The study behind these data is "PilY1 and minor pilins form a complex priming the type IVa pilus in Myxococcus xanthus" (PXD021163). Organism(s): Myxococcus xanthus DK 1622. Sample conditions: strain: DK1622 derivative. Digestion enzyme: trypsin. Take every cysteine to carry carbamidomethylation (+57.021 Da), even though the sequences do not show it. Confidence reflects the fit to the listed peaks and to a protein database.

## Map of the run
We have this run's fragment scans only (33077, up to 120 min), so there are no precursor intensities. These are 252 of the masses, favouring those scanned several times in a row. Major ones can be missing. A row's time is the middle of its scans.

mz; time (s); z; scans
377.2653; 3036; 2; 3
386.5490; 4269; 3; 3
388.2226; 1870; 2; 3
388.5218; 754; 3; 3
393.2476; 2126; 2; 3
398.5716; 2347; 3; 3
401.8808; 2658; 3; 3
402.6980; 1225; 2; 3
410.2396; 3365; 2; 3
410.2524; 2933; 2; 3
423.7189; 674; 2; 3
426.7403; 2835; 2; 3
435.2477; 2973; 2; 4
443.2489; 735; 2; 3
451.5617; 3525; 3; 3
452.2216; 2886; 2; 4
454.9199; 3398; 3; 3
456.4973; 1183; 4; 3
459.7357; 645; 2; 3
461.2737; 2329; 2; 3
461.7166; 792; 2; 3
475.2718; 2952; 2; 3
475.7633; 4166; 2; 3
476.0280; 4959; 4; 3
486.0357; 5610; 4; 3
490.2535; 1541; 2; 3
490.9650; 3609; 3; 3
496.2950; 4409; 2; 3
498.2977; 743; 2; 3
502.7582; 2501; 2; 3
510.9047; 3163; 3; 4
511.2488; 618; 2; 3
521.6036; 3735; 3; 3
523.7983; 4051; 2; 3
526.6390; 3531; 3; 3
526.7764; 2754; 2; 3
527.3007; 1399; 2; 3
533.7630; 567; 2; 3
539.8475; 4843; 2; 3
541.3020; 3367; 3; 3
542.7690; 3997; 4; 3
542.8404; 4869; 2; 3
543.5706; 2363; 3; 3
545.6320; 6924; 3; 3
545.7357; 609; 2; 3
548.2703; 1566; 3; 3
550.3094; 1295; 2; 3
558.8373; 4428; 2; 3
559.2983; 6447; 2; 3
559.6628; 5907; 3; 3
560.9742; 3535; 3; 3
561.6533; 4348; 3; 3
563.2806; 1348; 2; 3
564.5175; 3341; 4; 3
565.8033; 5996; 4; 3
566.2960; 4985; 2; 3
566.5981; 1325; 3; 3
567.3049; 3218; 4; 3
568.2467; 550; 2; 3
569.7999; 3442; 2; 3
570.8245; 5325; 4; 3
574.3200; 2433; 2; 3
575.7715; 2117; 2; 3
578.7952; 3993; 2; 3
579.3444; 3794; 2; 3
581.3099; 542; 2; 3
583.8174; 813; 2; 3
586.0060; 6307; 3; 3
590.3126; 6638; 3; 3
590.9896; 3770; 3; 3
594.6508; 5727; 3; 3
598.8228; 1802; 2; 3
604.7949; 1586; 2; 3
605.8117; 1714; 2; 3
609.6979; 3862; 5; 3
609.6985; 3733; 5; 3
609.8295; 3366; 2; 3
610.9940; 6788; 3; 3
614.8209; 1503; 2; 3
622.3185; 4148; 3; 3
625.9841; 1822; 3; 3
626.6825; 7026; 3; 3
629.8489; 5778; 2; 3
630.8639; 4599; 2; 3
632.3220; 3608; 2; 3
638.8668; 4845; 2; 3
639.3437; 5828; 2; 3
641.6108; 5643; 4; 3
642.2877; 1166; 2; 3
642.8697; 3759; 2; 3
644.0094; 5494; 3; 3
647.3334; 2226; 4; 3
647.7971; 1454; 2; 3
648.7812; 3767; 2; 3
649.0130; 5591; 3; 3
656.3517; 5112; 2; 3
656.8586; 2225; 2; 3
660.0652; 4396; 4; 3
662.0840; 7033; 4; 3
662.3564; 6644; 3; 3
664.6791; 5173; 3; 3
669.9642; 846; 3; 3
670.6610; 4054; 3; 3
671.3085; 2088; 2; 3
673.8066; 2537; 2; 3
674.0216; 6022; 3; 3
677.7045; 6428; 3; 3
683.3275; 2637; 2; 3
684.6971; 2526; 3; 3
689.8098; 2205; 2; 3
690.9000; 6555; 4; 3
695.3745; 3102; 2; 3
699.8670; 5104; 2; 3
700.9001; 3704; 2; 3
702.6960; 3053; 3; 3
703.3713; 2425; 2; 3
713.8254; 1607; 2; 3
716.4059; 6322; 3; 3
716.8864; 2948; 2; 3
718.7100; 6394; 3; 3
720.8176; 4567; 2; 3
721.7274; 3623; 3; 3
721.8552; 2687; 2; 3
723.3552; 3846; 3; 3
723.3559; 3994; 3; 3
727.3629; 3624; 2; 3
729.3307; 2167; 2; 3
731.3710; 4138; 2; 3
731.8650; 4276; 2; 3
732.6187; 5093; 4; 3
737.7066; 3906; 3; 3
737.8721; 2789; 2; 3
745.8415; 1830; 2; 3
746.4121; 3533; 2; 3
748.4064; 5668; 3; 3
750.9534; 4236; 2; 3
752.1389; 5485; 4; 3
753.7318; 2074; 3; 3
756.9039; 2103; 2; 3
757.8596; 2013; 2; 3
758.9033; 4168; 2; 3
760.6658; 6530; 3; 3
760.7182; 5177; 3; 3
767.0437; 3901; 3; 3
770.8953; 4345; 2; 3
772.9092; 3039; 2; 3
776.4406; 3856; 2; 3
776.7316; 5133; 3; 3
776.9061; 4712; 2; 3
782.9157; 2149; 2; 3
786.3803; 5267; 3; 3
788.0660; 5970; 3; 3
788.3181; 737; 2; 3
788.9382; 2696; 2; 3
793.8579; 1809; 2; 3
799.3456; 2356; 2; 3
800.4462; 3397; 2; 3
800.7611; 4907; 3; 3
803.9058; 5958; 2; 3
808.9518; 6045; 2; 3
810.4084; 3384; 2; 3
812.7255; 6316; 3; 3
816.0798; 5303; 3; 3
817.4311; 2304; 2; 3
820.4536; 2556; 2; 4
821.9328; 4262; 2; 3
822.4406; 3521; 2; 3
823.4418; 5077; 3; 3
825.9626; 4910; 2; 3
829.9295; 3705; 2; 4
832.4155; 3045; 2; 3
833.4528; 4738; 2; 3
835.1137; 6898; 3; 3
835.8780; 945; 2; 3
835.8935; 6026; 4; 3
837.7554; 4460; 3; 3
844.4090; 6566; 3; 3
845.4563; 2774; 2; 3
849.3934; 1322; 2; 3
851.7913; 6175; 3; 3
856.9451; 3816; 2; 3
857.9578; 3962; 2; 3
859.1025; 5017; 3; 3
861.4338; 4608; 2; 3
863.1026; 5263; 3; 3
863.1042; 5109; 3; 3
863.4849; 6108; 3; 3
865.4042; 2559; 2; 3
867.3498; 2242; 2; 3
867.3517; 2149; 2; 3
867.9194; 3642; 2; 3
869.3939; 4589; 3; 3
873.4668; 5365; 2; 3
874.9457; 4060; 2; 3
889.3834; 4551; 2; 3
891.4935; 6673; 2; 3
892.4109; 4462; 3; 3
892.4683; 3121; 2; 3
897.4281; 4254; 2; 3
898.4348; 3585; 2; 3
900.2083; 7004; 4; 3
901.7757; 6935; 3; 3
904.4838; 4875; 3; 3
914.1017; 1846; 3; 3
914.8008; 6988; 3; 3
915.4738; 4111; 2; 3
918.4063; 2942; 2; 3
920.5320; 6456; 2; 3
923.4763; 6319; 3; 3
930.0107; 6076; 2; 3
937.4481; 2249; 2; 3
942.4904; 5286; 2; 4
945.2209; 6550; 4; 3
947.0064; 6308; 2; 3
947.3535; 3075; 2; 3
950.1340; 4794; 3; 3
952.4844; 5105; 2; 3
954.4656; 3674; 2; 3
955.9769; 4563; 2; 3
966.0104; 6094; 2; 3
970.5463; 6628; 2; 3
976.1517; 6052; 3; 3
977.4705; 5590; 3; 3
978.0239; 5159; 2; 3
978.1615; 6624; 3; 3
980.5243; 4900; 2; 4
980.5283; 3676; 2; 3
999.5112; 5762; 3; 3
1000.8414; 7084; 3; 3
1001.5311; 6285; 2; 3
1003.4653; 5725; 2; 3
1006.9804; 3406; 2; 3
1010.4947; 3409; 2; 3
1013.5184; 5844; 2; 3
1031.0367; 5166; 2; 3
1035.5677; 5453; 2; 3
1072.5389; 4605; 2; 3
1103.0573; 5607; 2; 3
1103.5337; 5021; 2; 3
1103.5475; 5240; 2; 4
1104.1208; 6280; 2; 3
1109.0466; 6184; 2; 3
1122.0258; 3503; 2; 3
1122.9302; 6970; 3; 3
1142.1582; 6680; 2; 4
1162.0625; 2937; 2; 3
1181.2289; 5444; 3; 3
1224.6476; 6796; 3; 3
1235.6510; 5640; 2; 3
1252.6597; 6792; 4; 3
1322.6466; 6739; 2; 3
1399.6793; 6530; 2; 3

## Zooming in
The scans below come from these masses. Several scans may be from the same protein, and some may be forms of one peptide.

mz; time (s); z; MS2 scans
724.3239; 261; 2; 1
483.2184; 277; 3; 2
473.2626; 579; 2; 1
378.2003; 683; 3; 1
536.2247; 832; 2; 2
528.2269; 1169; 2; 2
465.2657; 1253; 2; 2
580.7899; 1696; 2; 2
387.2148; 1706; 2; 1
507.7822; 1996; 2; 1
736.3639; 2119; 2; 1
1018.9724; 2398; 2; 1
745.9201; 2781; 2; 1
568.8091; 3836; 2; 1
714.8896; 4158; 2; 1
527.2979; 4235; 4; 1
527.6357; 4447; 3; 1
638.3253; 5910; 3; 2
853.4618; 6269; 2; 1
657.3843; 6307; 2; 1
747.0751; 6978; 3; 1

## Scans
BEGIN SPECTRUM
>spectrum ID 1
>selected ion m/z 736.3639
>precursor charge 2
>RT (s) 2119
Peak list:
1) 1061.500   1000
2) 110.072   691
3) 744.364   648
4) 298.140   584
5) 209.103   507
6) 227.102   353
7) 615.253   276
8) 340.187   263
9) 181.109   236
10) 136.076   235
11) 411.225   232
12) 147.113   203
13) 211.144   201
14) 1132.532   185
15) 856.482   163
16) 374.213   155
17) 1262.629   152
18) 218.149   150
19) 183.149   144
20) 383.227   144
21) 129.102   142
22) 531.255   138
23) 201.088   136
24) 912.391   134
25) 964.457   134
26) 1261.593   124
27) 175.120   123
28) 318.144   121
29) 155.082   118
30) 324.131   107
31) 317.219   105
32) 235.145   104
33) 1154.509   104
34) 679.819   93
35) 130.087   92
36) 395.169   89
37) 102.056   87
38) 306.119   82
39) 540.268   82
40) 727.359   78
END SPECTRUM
Assignments: y1 +R = 175.120 | y3 +AQ = 374.213 | y7 = 744.364 | y9 +GY = 964.457 | y10 +P = 1061.500 | y10++ = 531.255 | y11 +A = 1132.532 | y12 +E = 1261.593 | y13++ +P = 679.819 | b2 +LP = 211.144 | b3 +E = 340.187 | b4 +A = 411.225 | a2 = 183.149 | a4 = 383.227 | precursor-H2O++ = 727.359 | internal-PG = 155.082 | internal-EA = 201.088 | internal-PE = 227.102 | internal-PEA = 298.140 | internal-PGY = 318.144 | imm(E) = 102.056 | imm(Y) = 136.076
Likeliest peptide: LPEAPGYPASDAQR (almost certain, 99%)

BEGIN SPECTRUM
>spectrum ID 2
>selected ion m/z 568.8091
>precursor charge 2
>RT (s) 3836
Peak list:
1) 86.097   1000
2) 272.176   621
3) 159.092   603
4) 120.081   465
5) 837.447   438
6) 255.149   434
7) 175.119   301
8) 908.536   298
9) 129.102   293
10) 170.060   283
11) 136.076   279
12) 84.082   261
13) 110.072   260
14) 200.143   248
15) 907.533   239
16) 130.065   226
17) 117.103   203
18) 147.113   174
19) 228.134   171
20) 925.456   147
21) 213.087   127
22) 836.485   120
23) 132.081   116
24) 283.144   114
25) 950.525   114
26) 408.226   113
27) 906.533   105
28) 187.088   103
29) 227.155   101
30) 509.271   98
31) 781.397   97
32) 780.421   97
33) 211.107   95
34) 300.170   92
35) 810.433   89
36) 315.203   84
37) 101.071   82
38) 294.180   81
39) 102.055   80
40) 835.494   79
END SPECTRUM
Assignments: y1 +K = 147.113 | y2 +F = 294.180 | y3 +N = 408.226 | y4 +T = 509.271 | y7 +GTL = 780.421 | y8 +G = 837.447 | y9 +L = 950.525 | b2 +WL = 300.170 | y1-H2O = 129.102 | a2 = 272.176 | internal-LGG = 228.134 | imm(K-NH3) = 84.082 | imm(L/I) = 86.097 | imm(F) = 120.081 | imm(W) = 159.092
Likeliest peptide: WLGGTLTNFK (almost certain, 99%)

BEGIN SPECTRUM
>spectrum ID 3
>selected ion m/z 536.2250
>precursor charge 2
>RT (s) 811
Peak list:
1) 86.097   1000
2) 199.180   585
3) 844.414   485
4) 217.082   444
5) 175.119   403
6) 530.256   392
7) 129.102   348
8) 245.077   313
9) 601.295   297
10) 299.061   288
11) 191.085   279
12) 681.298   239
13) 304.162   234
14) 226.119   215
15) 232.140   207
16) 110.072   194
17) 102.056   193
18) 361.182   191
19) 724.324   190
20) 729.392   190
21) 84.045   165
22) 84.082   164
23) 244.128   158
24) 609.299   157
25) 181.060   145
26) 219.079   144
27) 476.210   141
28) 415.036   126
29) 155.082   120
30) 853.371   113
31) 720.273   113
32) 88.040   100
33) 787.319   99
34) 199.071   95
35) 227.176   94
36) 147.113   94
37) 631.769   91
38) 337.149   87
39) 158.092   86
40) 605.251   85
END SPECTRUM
Assignments: y1 +R = 175.119 | y2 +E = 304.162 | y5 +GTF = 609.299 | y6 +D = 724.324 | y7 +E = 853.371 | b2 +M[+15.9949]A = 219.079 | y1-NH3 = 158.092 | b2-CH4SO = 155.082 | a2 = 191.085 | imm(E-H2O) = 84.045 | imm(D) = 88.040 | imm(E) = 102.056
Likeliest peptide: M[+15.9949]AEDGTFER (almost certain, 99%)
Further peaks fit a co-eluting peptide: DEVGRDDVDEDEGR (3+, m/z 535.89): y2 = 232.140 | b2 = 245.077 | y3 = 361.182 | y4 = 476.210 | y5 = 605.251 | b7 = 787.319

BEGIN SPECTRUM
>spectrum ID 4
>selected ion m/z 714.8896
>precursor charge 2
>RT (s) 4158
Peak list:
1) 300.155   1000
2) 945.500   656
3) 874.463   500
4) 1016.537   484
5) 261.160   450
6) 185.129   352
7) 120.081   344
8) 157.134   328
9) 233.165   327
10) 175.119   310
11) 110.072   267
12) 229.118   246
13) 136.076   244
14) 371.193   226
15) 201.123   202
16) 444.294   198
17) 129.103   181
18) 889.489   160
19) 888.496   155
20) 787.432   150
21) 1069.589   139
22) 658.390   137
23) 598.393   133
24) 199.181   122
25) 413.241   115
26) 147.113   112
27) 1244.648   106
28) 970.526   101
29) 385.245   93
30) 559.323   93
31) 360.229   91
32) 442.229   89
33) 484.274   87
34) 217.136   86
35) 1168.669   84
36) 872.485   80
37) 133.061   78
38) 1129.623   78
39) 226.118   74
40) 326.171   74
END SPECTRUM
Assignments: y1 +R = 175.119 | y4 +AVV = 444.294 | y5 +D = 559.323 | y6 +V = 658.390 | y7 +E = 787.432 | y8 +S = 874.463 | y9 +A = 945.500 | y10 +A = 1016.537 | y11 +L = 1129.623 | y12 +D = 1244.648 | b2 +AL = 185.129 | b3 +D = 300.155 | b4 +L = 413.241 | b5 +A = 484.274 | a2 = 157.134 | a4 = 385.245 | internal-LD-CO = 201.123 | internal-LD = 229.118 | internal-DLAA = 371.193
Likeliest peptide: ALDLAASEVDAVVR (almost certain, 99%)
Further peaks fit a co-eluting peptide: IFVVEDQPQLLK (2+, m/z 714.91): y1 = 147.113 | b2 = 261.160 | b3 = 360.229 | y5 = 598.393 | y8 = 970.526 | y9 = 1069.589

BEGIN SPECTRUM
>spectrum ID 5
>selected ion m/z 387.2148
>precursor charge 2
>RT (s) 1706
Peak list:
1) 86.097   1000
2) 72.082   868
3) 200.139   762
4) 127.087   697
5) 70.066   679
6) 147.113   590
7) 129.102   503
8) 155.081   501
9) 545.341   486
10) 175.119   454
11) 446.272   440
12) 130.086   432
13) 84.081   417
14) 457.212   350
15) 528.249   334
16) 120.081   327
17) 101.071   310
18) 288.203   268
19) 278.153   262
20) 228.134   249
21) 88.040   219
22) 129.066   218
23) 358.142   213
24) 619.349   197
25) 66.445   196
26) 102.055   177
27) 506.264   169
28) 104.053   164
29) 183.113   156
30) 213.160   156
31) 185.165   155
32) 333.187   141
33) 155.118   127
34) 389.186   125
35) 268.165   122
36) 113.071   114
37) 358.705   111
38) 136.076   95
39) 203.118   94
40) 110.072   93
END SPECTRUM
Assignments: y1 +K = 147.113 | y2 +M = 278.153 | y4 +VE = 506.264 | y5 +L = 619.349 | y6++ +P = 358.705 | b2 +GP = 155.081 | b3 +L = 268.165 | y1-H2O = 129.102 | y1-NH3 = 130.086 | y3-H2O = 389.186 | a2 = 127.087 | internal-LV-CO = 185.165 | internal-LV = 213.160 | imm(P) = 70.066 | imm(V) = 72.082 | imm(K-NH3) = 84.081 | imm(L/I) = 86.097 | imm(E) = 102.055 | imm(M) = 104.053
Likeliest peptide: GPLVEMK (almost certain, 98%)

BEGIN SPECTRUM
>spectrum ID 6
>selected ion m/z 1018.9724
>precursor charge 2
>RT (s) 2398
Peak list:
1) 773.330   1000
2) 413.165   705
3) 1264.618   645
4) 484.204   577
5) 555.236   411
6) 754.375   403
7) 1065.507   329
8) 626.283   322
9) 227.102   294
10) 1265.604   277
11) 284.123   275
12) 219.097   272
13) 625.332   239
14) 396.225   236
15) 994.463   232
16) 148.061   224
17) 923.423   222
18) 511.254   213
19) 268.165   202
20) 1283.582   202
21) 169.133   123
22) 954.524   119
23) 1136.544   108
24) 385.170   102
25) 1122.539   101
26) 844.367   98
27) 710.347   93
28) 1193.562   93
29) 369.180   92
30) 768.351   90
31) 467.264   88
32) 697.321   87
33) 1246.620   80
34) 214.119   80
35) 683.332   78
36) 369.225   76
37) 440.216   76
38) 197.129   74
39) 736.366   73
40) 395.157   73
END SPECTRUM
Assignments: y1 +E = 148.061 | y2 +A = 219.097 | y8 = 773.330 | y9 +A = 844.367 | y14 = 1283.582 | b5 = 396.225 | b6 +A = 467.264 | b8 +SA = 625.332 | b9 +E = 754.375 | b13 = 1122.539 | b15 +AA = 1264.618 | b9-H2O = 736.366 | b15-H2O = 1246.620 | internal-PV-CO = 169.133 | internal-PV = 197.129 | internal-AAA = 214.119 | internal-EP = 227.102 | internal-APV = 268.165 | internal-PEG = 284.123 | internal-AEPA = 369.180 | internal-SAEP = 385.170 | internal-PEGE = 413.165 | internal-PAAEA = 440.216 | internal-PEGEA = 484.204 | internal-PAAEAA = 511.254
Likeliest peptide: GAAPVASAEPAAEAAPEGEAAAE (highly likely, 90%)

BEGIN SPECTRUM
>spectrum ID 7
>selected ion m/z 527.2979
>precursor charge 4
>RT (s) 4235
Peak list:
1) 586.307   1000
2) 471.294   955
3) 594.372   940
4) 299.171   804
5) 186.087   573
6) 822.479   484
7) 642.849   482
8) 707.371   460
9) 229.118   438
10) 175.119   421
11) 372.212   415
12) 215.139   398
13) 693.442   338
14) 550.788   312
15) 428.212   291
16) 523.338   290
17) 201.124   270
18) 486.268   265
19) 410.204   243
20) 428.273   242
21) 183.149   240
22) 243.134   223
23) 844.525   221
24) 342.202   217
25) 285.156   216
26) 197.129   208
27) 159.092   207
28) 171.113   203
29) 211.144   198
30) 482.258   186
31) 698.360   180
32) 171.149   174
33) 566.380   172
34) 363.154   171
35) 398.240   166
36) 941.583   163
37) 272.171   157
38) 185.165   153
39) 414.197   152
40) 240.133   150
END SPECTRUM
Assignments: y1 +R = 175.119 | y2 +P = 272.171 | y3 +R = 428.273 | y6++ +LSD = 372.212 | y8++ +LD = 486.268 | y9++ +E = 550.788 | y10++ +A = 586.307 | y11++ +L = 642.849 | y12++ +E = 707.371 | b5 = 523.338 | b6 +A = 594.372 | b7 +V = 693.442 | b8 +E = 822.479 | y12-H2O++ = 698.360 | a6 = 566.380 | internal-VA = 171.113 | internal-PV = 197.129 | internal-LS = 201.124 | internal-EL-CO = 215.139 | internal-VE = 229.118 | internal-EL = 243.134 | internal-VEL = 342.202
Likeliest peptide: VRPVAAVELAELDLSDRPR (almost certain, 99%)

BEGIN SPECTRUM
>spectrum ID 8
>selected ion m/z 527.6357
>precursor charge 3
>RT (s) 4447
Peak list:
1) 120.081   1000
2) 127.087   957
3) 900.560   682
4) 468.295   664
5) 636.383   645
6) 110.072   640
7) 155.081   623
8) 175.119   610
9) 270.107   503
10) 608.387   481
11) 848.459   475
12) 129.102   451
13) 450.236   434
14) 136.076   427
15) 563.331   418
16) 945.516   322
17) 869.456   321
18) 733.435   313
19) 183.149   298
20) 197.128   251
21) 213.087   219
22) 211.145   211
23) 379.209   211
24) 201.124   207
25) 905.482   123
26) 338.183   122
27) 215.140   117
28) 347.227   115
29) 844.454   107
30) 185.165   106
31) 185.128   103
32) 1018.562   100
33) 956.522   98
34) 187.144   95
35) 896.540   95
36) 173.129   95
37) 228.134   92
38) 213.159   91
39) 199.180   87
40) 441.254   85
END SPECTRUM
Assignments: y1 +R = 175.119 | y3 +GF = 379.209 | y5 +LA = 563.331 | y9 = 945.516 | b4 = 468.295 | b6 +PA = 636.383 | b7 +P = 733.435 | b8 +D = 848.459 | b9 +G = 905.482 | b10 +L = 1018.562 | b2-NH3++ = 127.087 | a6 = 608.387 | internal-LP-CO = 183.149 | internal-LA = 185.128 | internal-LP = 211.145 | internal-PD = 213.087 | internal-PDG = 270.107 | imm(F) = 120.081
Likeliest peptide: RLPTPAPDGLLAGFR (almost certain, 99%)

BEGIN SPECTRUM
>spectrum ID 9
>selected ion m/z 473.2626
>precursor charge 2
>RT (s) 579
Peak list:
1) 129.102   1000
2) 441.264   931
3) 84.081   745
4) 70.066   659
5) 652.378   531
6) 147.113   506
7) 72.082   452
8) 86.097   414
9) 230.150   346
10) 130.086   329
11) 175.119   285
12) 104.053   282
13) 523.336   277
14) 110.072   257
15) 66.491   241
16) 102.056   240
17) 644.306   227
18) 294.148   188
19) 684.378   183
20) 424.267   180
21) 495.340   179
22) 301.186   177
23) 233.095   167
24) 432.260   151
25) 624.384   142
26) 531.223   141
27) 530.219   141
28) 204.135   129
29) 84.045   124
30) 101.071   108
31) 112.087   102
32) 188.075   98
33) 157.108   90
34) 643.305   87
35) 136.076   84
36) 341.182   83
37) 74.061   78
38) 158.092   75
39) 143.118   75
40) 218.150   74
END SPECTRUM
Assignments: y1 +K = 147.113 | y2 +M[+15.9949] = 294.148 | b4 = 424.267 | b5 +V = 523.336 | b6 +E = 652.378 | y1-H2O = 129.102 | y1-NH3 = 130.086 | y2-CH4SO = 230.150 | a5 = 495.340 | a6 = 624.384 | precursor-CH4SO++ = 441.264 | imm(P) = 70.066 | imm(V) = 72.082 | imm(E-H2O) = 84.045 | imm(K-NH3) = 84.081 | imm(L/I) = 86.097 | imm(E) = 102.056 | imm(M) = 104.053 | imm(R-NH3) = 112.087
Likeliest peptide: RGPLVEM[+15.9949]K (almost certain, 99%)

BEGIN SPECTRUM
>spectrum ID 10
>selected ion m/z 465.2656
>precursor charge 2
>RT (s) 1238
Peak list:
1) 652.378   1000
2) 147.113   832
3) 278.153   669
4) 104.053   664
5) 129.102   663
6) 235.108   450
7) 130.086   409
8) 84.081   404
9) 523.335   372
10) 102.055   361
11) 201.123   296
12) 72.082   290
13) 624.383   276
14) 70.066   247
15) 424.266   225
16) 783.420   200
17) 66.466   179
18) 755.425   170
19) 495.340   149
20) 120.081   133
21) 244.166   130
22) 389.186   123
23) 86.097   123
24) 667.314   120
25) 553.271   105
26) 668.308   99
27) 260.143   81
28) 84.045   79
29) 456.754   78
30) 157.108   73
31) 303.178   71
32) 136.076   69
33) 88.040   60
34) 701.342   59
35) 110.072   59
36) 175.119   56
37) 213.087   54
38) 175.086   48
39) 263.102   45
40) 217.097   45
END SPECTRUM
Relative to scan 9, the neutral mass is about 15.99 Da lighter. Recurring here: that scan's b4, b5, b6 and y1. Moved by the same mass: scan 9's y2 to 278.153.
Assignments: y1 +K = 147.113 | y2 +M = 278.153 | b4 = 424.266 | b5 +V = 523.335 | b6 +E = 652.378 | b7 +M = 783.420 | y1-H2O = 129.102 | y1-NH3 = 130.086 | y2-H2O = 260.143 | y3-H2O = 389.186 | a5 = 495.340 | a6 = 624.383 | a7 = 755.425 | precursor-NH3++ = 456.754 | imm(P) = 70.066 | imm(V) = 72.082 | imm(E-H2O) = 84.045 | imm(K-NH3) = 84.081 | imm(L/I) = 86.097 | imm(E) = 102.055 | imm(M) = 104.053
Likeliest peptide: RGPLVEMK (almost certain, 99%)

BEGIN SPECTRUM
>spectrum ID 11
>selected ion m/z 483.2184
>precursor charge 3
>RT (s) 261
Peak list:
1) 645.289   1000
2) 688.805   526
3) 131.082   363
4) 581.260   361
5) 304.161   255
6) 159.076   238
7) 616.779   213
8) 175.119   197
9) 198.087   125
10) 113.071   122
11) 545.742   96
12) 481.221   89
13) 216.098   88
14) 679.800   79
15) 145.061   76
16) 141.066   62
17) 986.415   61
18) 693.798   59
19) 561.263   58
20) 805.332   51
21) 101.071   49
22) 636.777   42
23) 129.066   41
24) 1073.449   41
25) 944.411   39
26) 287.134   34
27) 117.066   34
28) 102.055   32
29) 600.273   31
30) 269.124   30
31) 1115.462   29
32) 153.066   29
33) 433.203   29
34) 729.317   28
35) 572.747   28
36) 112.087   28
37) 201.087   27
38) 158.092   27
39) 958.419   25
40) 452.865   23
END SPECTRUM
Assignments: y1 +R = 175.119 | y2 +E = 304.161 | y3 +E = 433.203 | y4 +Q = 561.263 | y6 +DE = 805.332 | y7++ +R = 481.221 | y8++ +E = 545.742 | y9++ +A = 581.260 | y10++ +A = 616.779 | y11++ +G = 645.289 | y12++ +S = 688.805 | b2 +AS = 159.076 | b3 +G = 216.098 | b4 +A = 287.134 | b11++ = 572.747 | y1-NH3 = 158.092 | y7-NH3 = 944.411 | y8-NH3 = 1073.449 | y11-NH3++ = 636.777 | y12-H2O++ = 679.800 | b2-H2O = 141.066 | b3-H2O = 198.087 | b4-H2O = 269.124 | a2 = 131.082 | internal-SG-CO = 117.066 | internal-GA = 129.066 | internal-SG = 145.061 | internal-AE = 201.087 | imm(Q) = 101.071 | imm(E) = 102.055 | imm(R-NH3) = 112.087
Likeliest peptide: ASGAAERDEQEER (almost certain, 99%)

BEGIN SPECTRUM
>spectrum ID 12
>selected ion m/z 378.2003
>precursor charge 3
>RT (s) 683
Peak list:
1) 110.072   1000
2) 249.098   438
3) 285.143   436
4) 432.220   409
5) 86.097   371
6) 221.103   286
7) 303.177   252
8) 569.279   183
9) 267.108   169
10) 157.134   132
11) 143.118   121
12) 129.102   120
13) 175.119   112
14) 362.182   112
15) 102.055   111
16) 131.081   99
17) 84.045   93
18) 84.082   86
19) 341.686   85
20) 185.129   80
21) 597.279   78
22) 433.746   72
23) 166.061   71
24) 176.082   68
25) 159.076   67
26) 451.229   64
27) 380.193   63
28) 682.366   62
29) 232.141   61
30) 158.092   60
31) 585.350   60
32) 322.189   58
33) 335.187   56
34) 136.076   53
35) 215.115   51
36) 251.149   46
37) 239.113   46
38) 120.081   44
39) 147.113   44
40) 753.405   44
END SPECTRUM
Assignments: y1 +R = 175.119 | y2 +G = 232.141 | y3 +A = 303.177 | y4 +E = 432.220 | y5 +H = 569.279 | y5++ = 285.143 | y6 +I = 682.366 | y6++ = 341.686 | y7 +A = 753.405 | y8++ +I = 433.746 | y9+++ +H = 335.187 | b2 +EH = 267.108 | b3 +I = 380.193 | b4 +A = 451.229 | y1-NH3 = 158.092 | y2-NH3 = 215.115 | b2-H2O = 249.098 | b3-H2O = 362.182 | a1 = 102.055 | a2 = 239.113 | internal-IA-CO = 157.134 | internal-IA = 185.129 | internal-HI = 251.149 | internal-HIA = 322.189 | imm(E-H2O) = 84.045 | imm(L/I) = 86.097 | imm(H) = 110.072
Likeliest peptide: EHIAIHEAGR (almost certain, 99%)

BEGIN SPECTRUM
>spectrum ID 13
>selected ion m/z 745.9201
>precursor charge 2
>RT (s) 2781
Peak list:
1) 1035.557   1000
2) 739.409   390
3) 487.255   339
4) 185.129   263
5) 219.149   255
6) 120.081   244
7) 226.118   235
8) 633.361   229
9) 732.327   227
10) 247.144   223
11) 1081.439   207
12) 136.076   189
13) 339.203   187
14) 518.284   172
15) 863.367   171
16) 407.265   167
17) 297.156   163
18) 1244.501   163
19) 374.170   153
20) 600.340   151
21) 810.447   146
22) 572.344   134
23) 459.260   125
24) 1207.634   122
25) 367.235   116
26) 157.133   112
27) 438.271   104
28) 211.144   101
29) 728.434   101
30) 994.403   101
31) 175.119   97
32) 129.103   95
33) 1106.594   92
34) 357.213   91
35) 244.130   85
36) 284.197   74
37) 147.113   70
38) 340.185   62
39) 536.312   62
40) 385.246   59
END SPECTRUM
Assignments: y1 +R = 175.119 | y7 = 739.409 | y8 +A = 810.447 | y10 +PQ = 1035.557 | y10++ = 518.284 | y11 +A = 1106.594 | y12 +T = 1207.634 | b2 +AL = 185.129 | b3 +V = 284.197 | b4 +T = 385.246 | b4-H2O = 367.235 | b5-H2O = 438.271 | a2 = 157.133 | internal-APQ = 297.156
Likeliest peptide: ALVTAPQAPAPEVAR (almost certain, 99%)
Further peaks fit a co-eluting peptide: VFYSMMGNEQER (2+, m/z 745.82): b2 = 247.144 | y6 = 732.327 | y7 = 863.367 | y8 = 994.403 | y9 = 1081.439 | y10 = 1244.501

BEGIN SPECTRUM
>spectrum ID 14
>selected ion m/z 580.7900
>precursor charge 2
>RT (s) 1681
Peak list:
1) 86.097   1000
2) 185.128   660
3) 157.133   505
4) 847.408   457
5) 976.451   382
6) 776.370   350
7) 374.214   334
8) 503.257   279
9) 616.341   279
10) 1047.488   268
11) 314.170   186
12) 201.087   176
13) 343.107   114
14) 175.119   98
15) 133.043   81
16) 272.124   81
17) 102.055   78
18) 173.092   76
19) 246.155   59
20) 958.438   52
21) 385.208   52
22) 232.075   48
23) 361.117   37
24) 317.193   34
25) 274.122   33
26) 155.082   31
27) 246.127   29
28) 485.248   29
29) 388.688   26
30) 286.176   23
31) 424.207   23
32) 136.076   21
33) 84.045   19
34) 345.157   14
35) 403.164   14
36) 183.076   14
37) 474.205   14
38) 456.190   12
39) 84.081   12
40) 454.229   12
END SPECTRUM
Assignments: y1 +R = 175.119 | y2 +A = 246.155 | y3 +A = 317.193 | y4 +G = 374.214 | y5 +E = 503.257 | y6 +L = 616.341 | y7 +C = 776.370 | y7++ = 388.688 | y8 +A = 847.408 | y8++ = 424.207 | y9 +E = 976.451 | y10 +A = 1047.488 | b2 +IA = 185.128 | b3 +E = 314.170 | b4 +A = 385.208 | y5-H2O = 485.248 | y9-H2O = 958.438 | a2 = 157.133 | a3 = 286.176 | internal-AE-CO = 173.092 | internal-AE-H2O = 183.076 | internal-AE = 201.087 | internal-AC = 232.075 | internal-CL-CO = 246.127 | internal-AEA = 272.124 | internal-CL = 274.122 | internal-EAC-H2O = 343.107 | internal-ACL = 345.157 | internal-EAC = 361.117 | internal-CLE = 403.164 | internal-EACL = 474.205 | imm(E-H2O) = 84.045 | imm(L/I) = 86.097 | imm(E) = 102.055 | imm(C(cam)) = 133.043
Likeliest peptide: IAEACLEGAAR (almost certain, 99%)

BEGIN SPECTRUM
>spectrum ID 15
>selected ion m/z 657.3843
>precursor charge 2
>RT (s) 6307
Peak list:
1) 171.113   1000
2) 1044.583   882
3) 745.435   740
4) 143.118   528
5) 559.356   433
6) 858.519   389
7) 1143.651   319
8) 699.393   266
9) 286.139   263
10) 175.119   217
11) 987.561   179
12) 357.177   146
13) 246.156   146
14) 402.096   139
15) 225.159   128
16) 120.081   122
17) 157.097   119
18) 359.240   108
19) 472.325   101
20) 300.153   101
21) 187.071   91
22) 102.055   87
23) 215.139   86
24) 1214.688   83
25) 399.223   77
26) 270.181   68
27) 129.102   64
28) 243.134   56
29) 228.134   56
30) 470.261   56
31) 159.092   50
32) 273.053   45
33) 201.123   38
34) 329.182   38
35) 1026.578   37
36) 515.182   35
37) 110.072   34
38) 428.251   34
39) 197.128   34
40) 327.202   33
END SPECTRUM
Assignments: y1 +R = 175.119 | y2 +A = 246.156 | y3 +I = 359.240 | y4 +L = 472.325 | y5 +S = 559.356 | y6 +W = 745.435 | y7 +L = 858.519 | y8 +E = 987.561 | y9 +G = 1044.583 | y10 +V = 1143.651 | y11 +A = 1214.688 | b2 +VA = 171.113 | b3 +V = 270.181 | b4 +G = 327.202 | y9-H2O = 1026.578 | a2 = 143.118 | internal-VG-CO = 129.102 | internal-VG = 157.097 | internal-GE = 187.071 | internal-SL = 201.123 | internal-EL-CO = 215.139 | internal-AVG = 228.134 | internal-EL = 243.134 | internal-VGE = 286.139 | internal-GEL = 300.153 | internal-AVGE = 357.177 | internal-VGEL = 399.223 | imm(E) = 102.055 | imm(W) = 159.092
Likeliest peptide: VAVGELWSLIAR (almost certain, 99%)

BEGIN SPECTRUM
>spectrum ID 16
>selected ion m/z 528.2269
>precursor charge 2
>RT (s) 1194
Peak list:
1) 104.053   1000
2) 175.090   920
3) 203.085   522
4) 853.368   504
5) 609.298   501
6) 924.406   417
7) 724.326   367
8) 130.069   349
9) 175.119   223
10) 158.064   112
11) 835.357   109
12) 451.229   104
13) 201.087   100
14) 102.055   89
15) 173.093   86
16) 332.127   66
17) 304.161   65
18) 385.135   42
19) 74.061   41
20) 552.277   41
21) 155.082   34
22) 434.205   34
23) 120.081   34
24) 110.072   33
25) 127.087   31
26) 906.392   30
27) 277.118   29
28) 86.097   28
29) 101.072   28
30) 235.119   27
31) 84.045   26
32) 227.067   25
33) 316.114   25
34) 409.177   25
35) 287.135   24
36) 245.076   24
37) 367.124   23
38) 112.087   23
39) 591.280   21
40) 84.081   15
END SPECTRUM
Relative to scan 3, the neutral mass is about 16.00 Da lighter. The peaks in common include scan 3's y1, y2, y5, y6 and y7. Moved by the same mass: that scan's b2 to 203.085.
Assignments: y1 +R = 175.119 | y2 +E = 304.161 | y3 +F = 451.229 | y4 +T = 552.277 | y5 +G = 609.298 | y6 +D = 724.326 | y7 +E = 853.368 | y8 +A = 924.406 | b2 +MA = 203.085 | b3 +E = 332.127 | y2-NH3 = 287.135 | y3-NH3 = 434.205 | y7-H2O = 835.357 | y8-H2O = 906.392 | a2 = 175.090 | internal-AE-CO = 173.093 | internal-AE = 201.087 | internal-ED-H2O = 227.067 | internal-ED = 245.076 | internal-FE = 277.118 | internal-AED = 316.114 | imm(T) = 74.061 | imm(E-H2O) = 84.045 | imm(E) = 102.055 | imm(M) = 104.053 | imm(R-NH3) = 112.087 | imm(F) = 120.081
Likeliest peptide: MAEDGTFER (almost certain, 99%)

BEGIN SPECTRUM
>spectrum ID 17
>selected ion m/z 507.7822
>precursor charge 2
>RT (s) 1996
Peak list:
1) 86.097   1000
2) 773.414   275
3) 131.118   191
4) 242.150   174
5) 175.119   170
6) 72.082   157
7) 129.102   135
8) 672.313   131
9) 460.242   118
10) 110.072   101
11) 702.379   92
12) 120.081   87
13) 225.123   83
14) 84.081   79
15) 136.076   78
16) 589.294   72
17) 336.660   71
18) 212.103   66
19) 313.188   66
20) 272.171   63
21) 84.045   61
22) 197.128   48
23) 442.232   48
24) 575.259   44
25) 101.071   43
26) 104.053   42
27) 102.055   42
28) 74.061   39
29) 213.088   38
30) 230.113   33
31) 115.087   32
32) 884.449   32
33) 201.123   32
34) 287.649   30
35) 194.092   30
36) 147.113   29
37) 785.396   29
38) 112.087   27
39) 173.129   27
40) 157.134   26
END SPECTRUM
Assignments: y1 +R = 175.119 | y5 = 589.294 | y6 +L = 702.379 | y7 +A = 773.414 | b2 +LQ = 242.150 | b3 +A = 313.188 | y8-NH3 = 884.449 | b2-NH3 = 225.123 | internal-QALE = 442.232 | imm(V) = 72.082 | imm(E-H2O) = 84.045 | imm(L/I) = 86.097 | imm(Q) = 101.071 | imm(E) = 102.055 | imm(R-NH3) = 112.087
Likeliest peptide: LQALEGVER (almost certain, 99%)

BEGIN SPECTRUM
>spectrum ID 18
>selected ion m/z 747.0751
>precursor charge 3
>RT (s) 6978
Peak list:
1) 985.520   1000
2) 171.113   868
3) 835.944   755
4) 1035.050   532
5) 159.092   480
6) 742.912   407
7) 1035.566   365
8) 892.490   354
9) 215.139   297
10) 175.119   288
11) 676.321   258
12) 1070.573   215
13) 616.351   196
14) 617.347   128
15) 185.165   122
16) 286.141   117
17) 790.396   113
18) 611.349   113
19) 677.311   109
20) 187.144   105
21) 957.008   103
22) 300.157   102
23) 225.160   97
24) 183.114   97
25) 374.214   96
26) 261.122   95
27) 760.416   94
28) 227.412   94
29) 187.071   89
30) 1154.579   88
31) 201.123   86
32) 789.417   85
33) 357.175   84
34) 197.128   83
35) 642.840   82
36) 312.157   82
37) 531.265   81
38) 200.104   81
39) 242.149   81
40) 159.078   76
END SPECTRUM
Assignments: y1 +R = 175.119 | y4 +NQN = 531.265 | y10++ = 642.840 | y12++ +SL = 742.912 | y13++ +W = 835.944 | y14++ +L = 892.490 | y15++ +E = 957.008 | y16++ +G = 985.520 | y17++ +V = 1035.050 | y18++ +A = 1070.573 | b2 +VA = 171.113 | y9-NH3 = 1154.579 | internal-SL-H2O = 183.114 | internal-GE = 187.071 | internal-SL = 201.123 | internal-VGE = 286.141 | internal-GEL = 300.157 | internal-AVGE = 357.175 | imm(W) = 159.092
Likeliest peptide: VAVGELWSLIARQWVNQNR (almost certain, 99%)

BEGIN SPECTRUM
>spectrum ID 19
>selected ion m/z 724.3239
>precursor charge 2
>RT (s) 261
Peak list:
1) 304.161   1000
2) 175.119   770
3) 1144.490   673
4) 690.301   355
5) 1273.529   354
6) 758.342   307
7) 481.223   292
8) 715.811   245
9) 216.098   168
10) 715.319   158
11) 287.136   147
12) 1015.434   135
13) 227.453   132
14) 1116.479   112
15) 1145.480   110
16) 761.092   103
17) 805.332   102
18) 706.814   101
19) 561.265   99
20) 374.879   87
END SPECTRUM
Same neutral mass as scan 11, at another charge and at about the same time. Shared peaks include scan 11's b3, b4, y1, y2, y4, y6 and y7++.
Assignments: y1 +R = 175.119 | y2 +E = 304.161 | y4 +QE = 561.265 | y5 +E = 690.301 | y6 +D = 805.332 | y7++ +R = 481.223 | b3 +ASG = 216.098 | b4 +A = 287.136 | b8 = 758.342 | b10 +EQ = 1015.434 | b11 +E = 1144.490 | b12 +E = 1273.529 | precursor-H2O++ = 715.319 | precursor-NH3++ = 715.811
Likeliest peptide: ASGAAERDEQEER (almost certain, 99%)

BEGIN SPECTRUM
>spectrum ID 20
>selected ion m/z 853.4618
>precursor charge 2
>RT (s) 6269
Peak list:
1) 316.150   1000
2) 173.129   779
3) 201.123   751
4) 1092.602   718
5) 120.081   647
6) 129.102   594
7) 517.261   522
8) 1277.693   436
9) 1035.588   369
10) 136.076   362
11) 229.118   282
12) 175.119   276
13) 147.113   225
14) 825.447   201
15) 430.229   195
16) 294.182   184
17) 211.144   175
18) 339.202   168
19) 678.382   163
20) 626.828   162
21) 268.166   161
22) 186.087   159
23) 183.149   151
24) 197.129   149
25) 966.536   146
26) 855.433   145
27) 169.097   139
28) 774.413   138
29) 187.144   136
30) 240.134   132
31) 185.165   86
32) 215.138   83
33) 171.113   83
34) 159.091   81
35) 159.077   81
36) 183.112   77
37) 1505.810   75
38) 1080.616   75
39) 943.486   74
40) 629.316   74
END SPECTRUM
Assignments: y1 +K = 147.113 | y2 +F = 294.182 | y6 = 678.382 | y7 +F = 825.447 | y9 +PL = 1035.588 | y10 +G = 1092.602 | y12 +GQ = 1277.693 | y14 +DL = 1505.810 | b2 +TV = 201.123 | b3 +D = 316.150 | y1-H2O = 129.102 | b2-H2O = 183.112 | a2 = 173.129 | internal-LG = 171.113 | internal-PL-CO = 183.149 | internal-GQ = 186.087 | internal-PL = 211.144 | internal-DL = 229.118 | internal-GPL = 268.166 | imm(F) = 120.081
Likeliest peptide: TVDLGQGPLFAEALFK (almost certain, 99%)

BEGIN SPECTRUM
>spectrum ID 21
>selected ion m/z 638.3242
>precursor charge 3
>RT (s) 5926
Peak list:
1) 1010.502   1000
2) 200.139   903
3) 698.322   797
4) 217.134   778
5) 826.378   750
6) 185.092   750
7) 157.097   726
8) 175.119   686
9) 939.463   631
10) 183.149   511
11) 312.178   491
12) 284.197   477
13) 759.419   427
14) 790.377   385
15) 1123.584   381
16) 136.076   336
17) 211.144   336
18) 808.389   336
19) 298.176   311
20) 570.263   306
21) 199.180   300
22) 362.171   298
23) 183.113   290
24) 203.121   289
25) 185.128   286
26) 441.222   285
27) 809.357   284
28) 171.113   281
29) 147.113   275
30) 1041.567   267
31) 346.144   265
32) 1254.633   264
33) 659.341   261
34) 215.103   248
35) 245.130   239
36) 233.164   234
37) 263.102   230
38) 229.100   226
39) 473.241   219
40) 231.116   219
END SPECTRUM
Assignments: y1 +R = 175.119 | y2 +H = 312.178 | y3 +E = 441.222 | y4 +E = 570.263 | y5 +Q = 698.322 | y6 +Q = 826.378 | y7 +L = 939.463 | y8 +A = 1010.502 | y9 +I = 1123.584 | y10 +M = 1254.633 | b2 +SP = 185.092 | b3 +L = 298.176 | b6 +FDV = 659.341 | b7 +M = 790.377 | y6-NH3 = 809.357 | a2 = 157.097 | internal-PL-CO = 183.149 | internal-IA = 185.128 | internal-VM-CO = 203.121 | internal-PL = 211.144 | internal-DV = 215.103 | internal-VM = 231.116 | internal-MI = 245.130 | internal-FD = 263.102 | internal-DVM = 346.144 | internal-FDV = 362.171 | internal-PLFD = 473.241
Likeliest peptide: SPLFDVMIALQQEEHR (almost certain, 99%)

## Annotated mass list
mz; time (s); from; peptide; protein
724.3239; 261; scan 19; ASGAAERDEQEER; rpsB
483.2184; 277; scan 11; ASGAAERDEQEER; rpsB
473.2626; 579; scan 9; RGPLVEM[+15.9949]K; rpsB
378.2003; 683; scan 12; EHIAIHEAGR; rpsB
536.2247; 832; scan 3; M[+15.9949]AEDGTFER; rpsB
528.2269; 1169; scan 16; MAEDGTFER; rpsB
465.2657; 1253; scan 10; RGPLVEMK; rpsB
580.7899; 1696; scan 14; IAEACLEGAAR; rpsB
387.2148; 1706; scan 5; GPLVEMK; rpsB
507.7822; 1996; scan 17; LQALEGVER; Non-ribosomal peptide synthetase (Q1DCS5)
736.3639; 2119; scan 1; LPEAPGYPASDAQR; Non-ribosomal peptide synthetase (Q1DCS5)
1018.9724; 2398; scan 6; GAAPVASAEPAAEAAPEGEAAAE; rpsB
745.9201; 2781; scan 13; ALVTAPQAPAPEVAR; Non-ribosomal peptide synthetase (Q1DCS5)
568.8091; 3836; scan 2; WLGGTLTNFK; rpsB
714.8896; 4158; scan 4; ALDLAASEVDAVVR; Non-ribosomal peptide synthetase (Q1DCS5)
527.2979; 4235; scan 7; VRPVAAVELAELDLSDRPR; Non-ribosomal peptide synthetase (Q1DCS5)
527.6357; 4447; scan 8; RLPTPAPDGLLAGFR; Non-ribosomal peptide synthetase (Q1DCS5)
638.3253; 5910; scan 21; SPLFDVMIALQQEEHR; Non-ribosomal peptide synthetase (Q1DCS5)
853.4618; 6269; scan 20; TVDLGQGPLFAEALFK; Non-ribosomal peptide synthase MxcG (Q1D693)
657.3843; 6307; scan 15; VAVGELWSLIAR; Lipoprotein (Q1CY79)
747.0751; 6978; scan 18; VAVGELWSLIARQWVNQNR; Lipoprotein (Q1CY79)

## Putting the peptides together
- Scans 1, 4, 7, 8, 13, 17 and 21: 7 peptides of Non-ribosomal peptide synthetase (MXAN_1291, Q1DCS5). These scans cover residues 439-447, 595-623, 952-967, 1061-1075, 1665-1678 and 1761-1779 of its 2108 residues.
- Scans 2, 3, 5, 6, 9, 10, 11, 12, 14, 16 and 19: 8 peptides of Small ribosomal subunit protein uS2 (rpsB, Q1D1H9). These scans cover residues 99-108, 123-131, 172-181, 220-230, 233-245 and 282-312 of its 312 residues.
- Scans 15 and 18: 2 peptides of Lipoprotein (MXAN_6521, Q1CY79). These scans cover residues 52-70 of its 198 residues.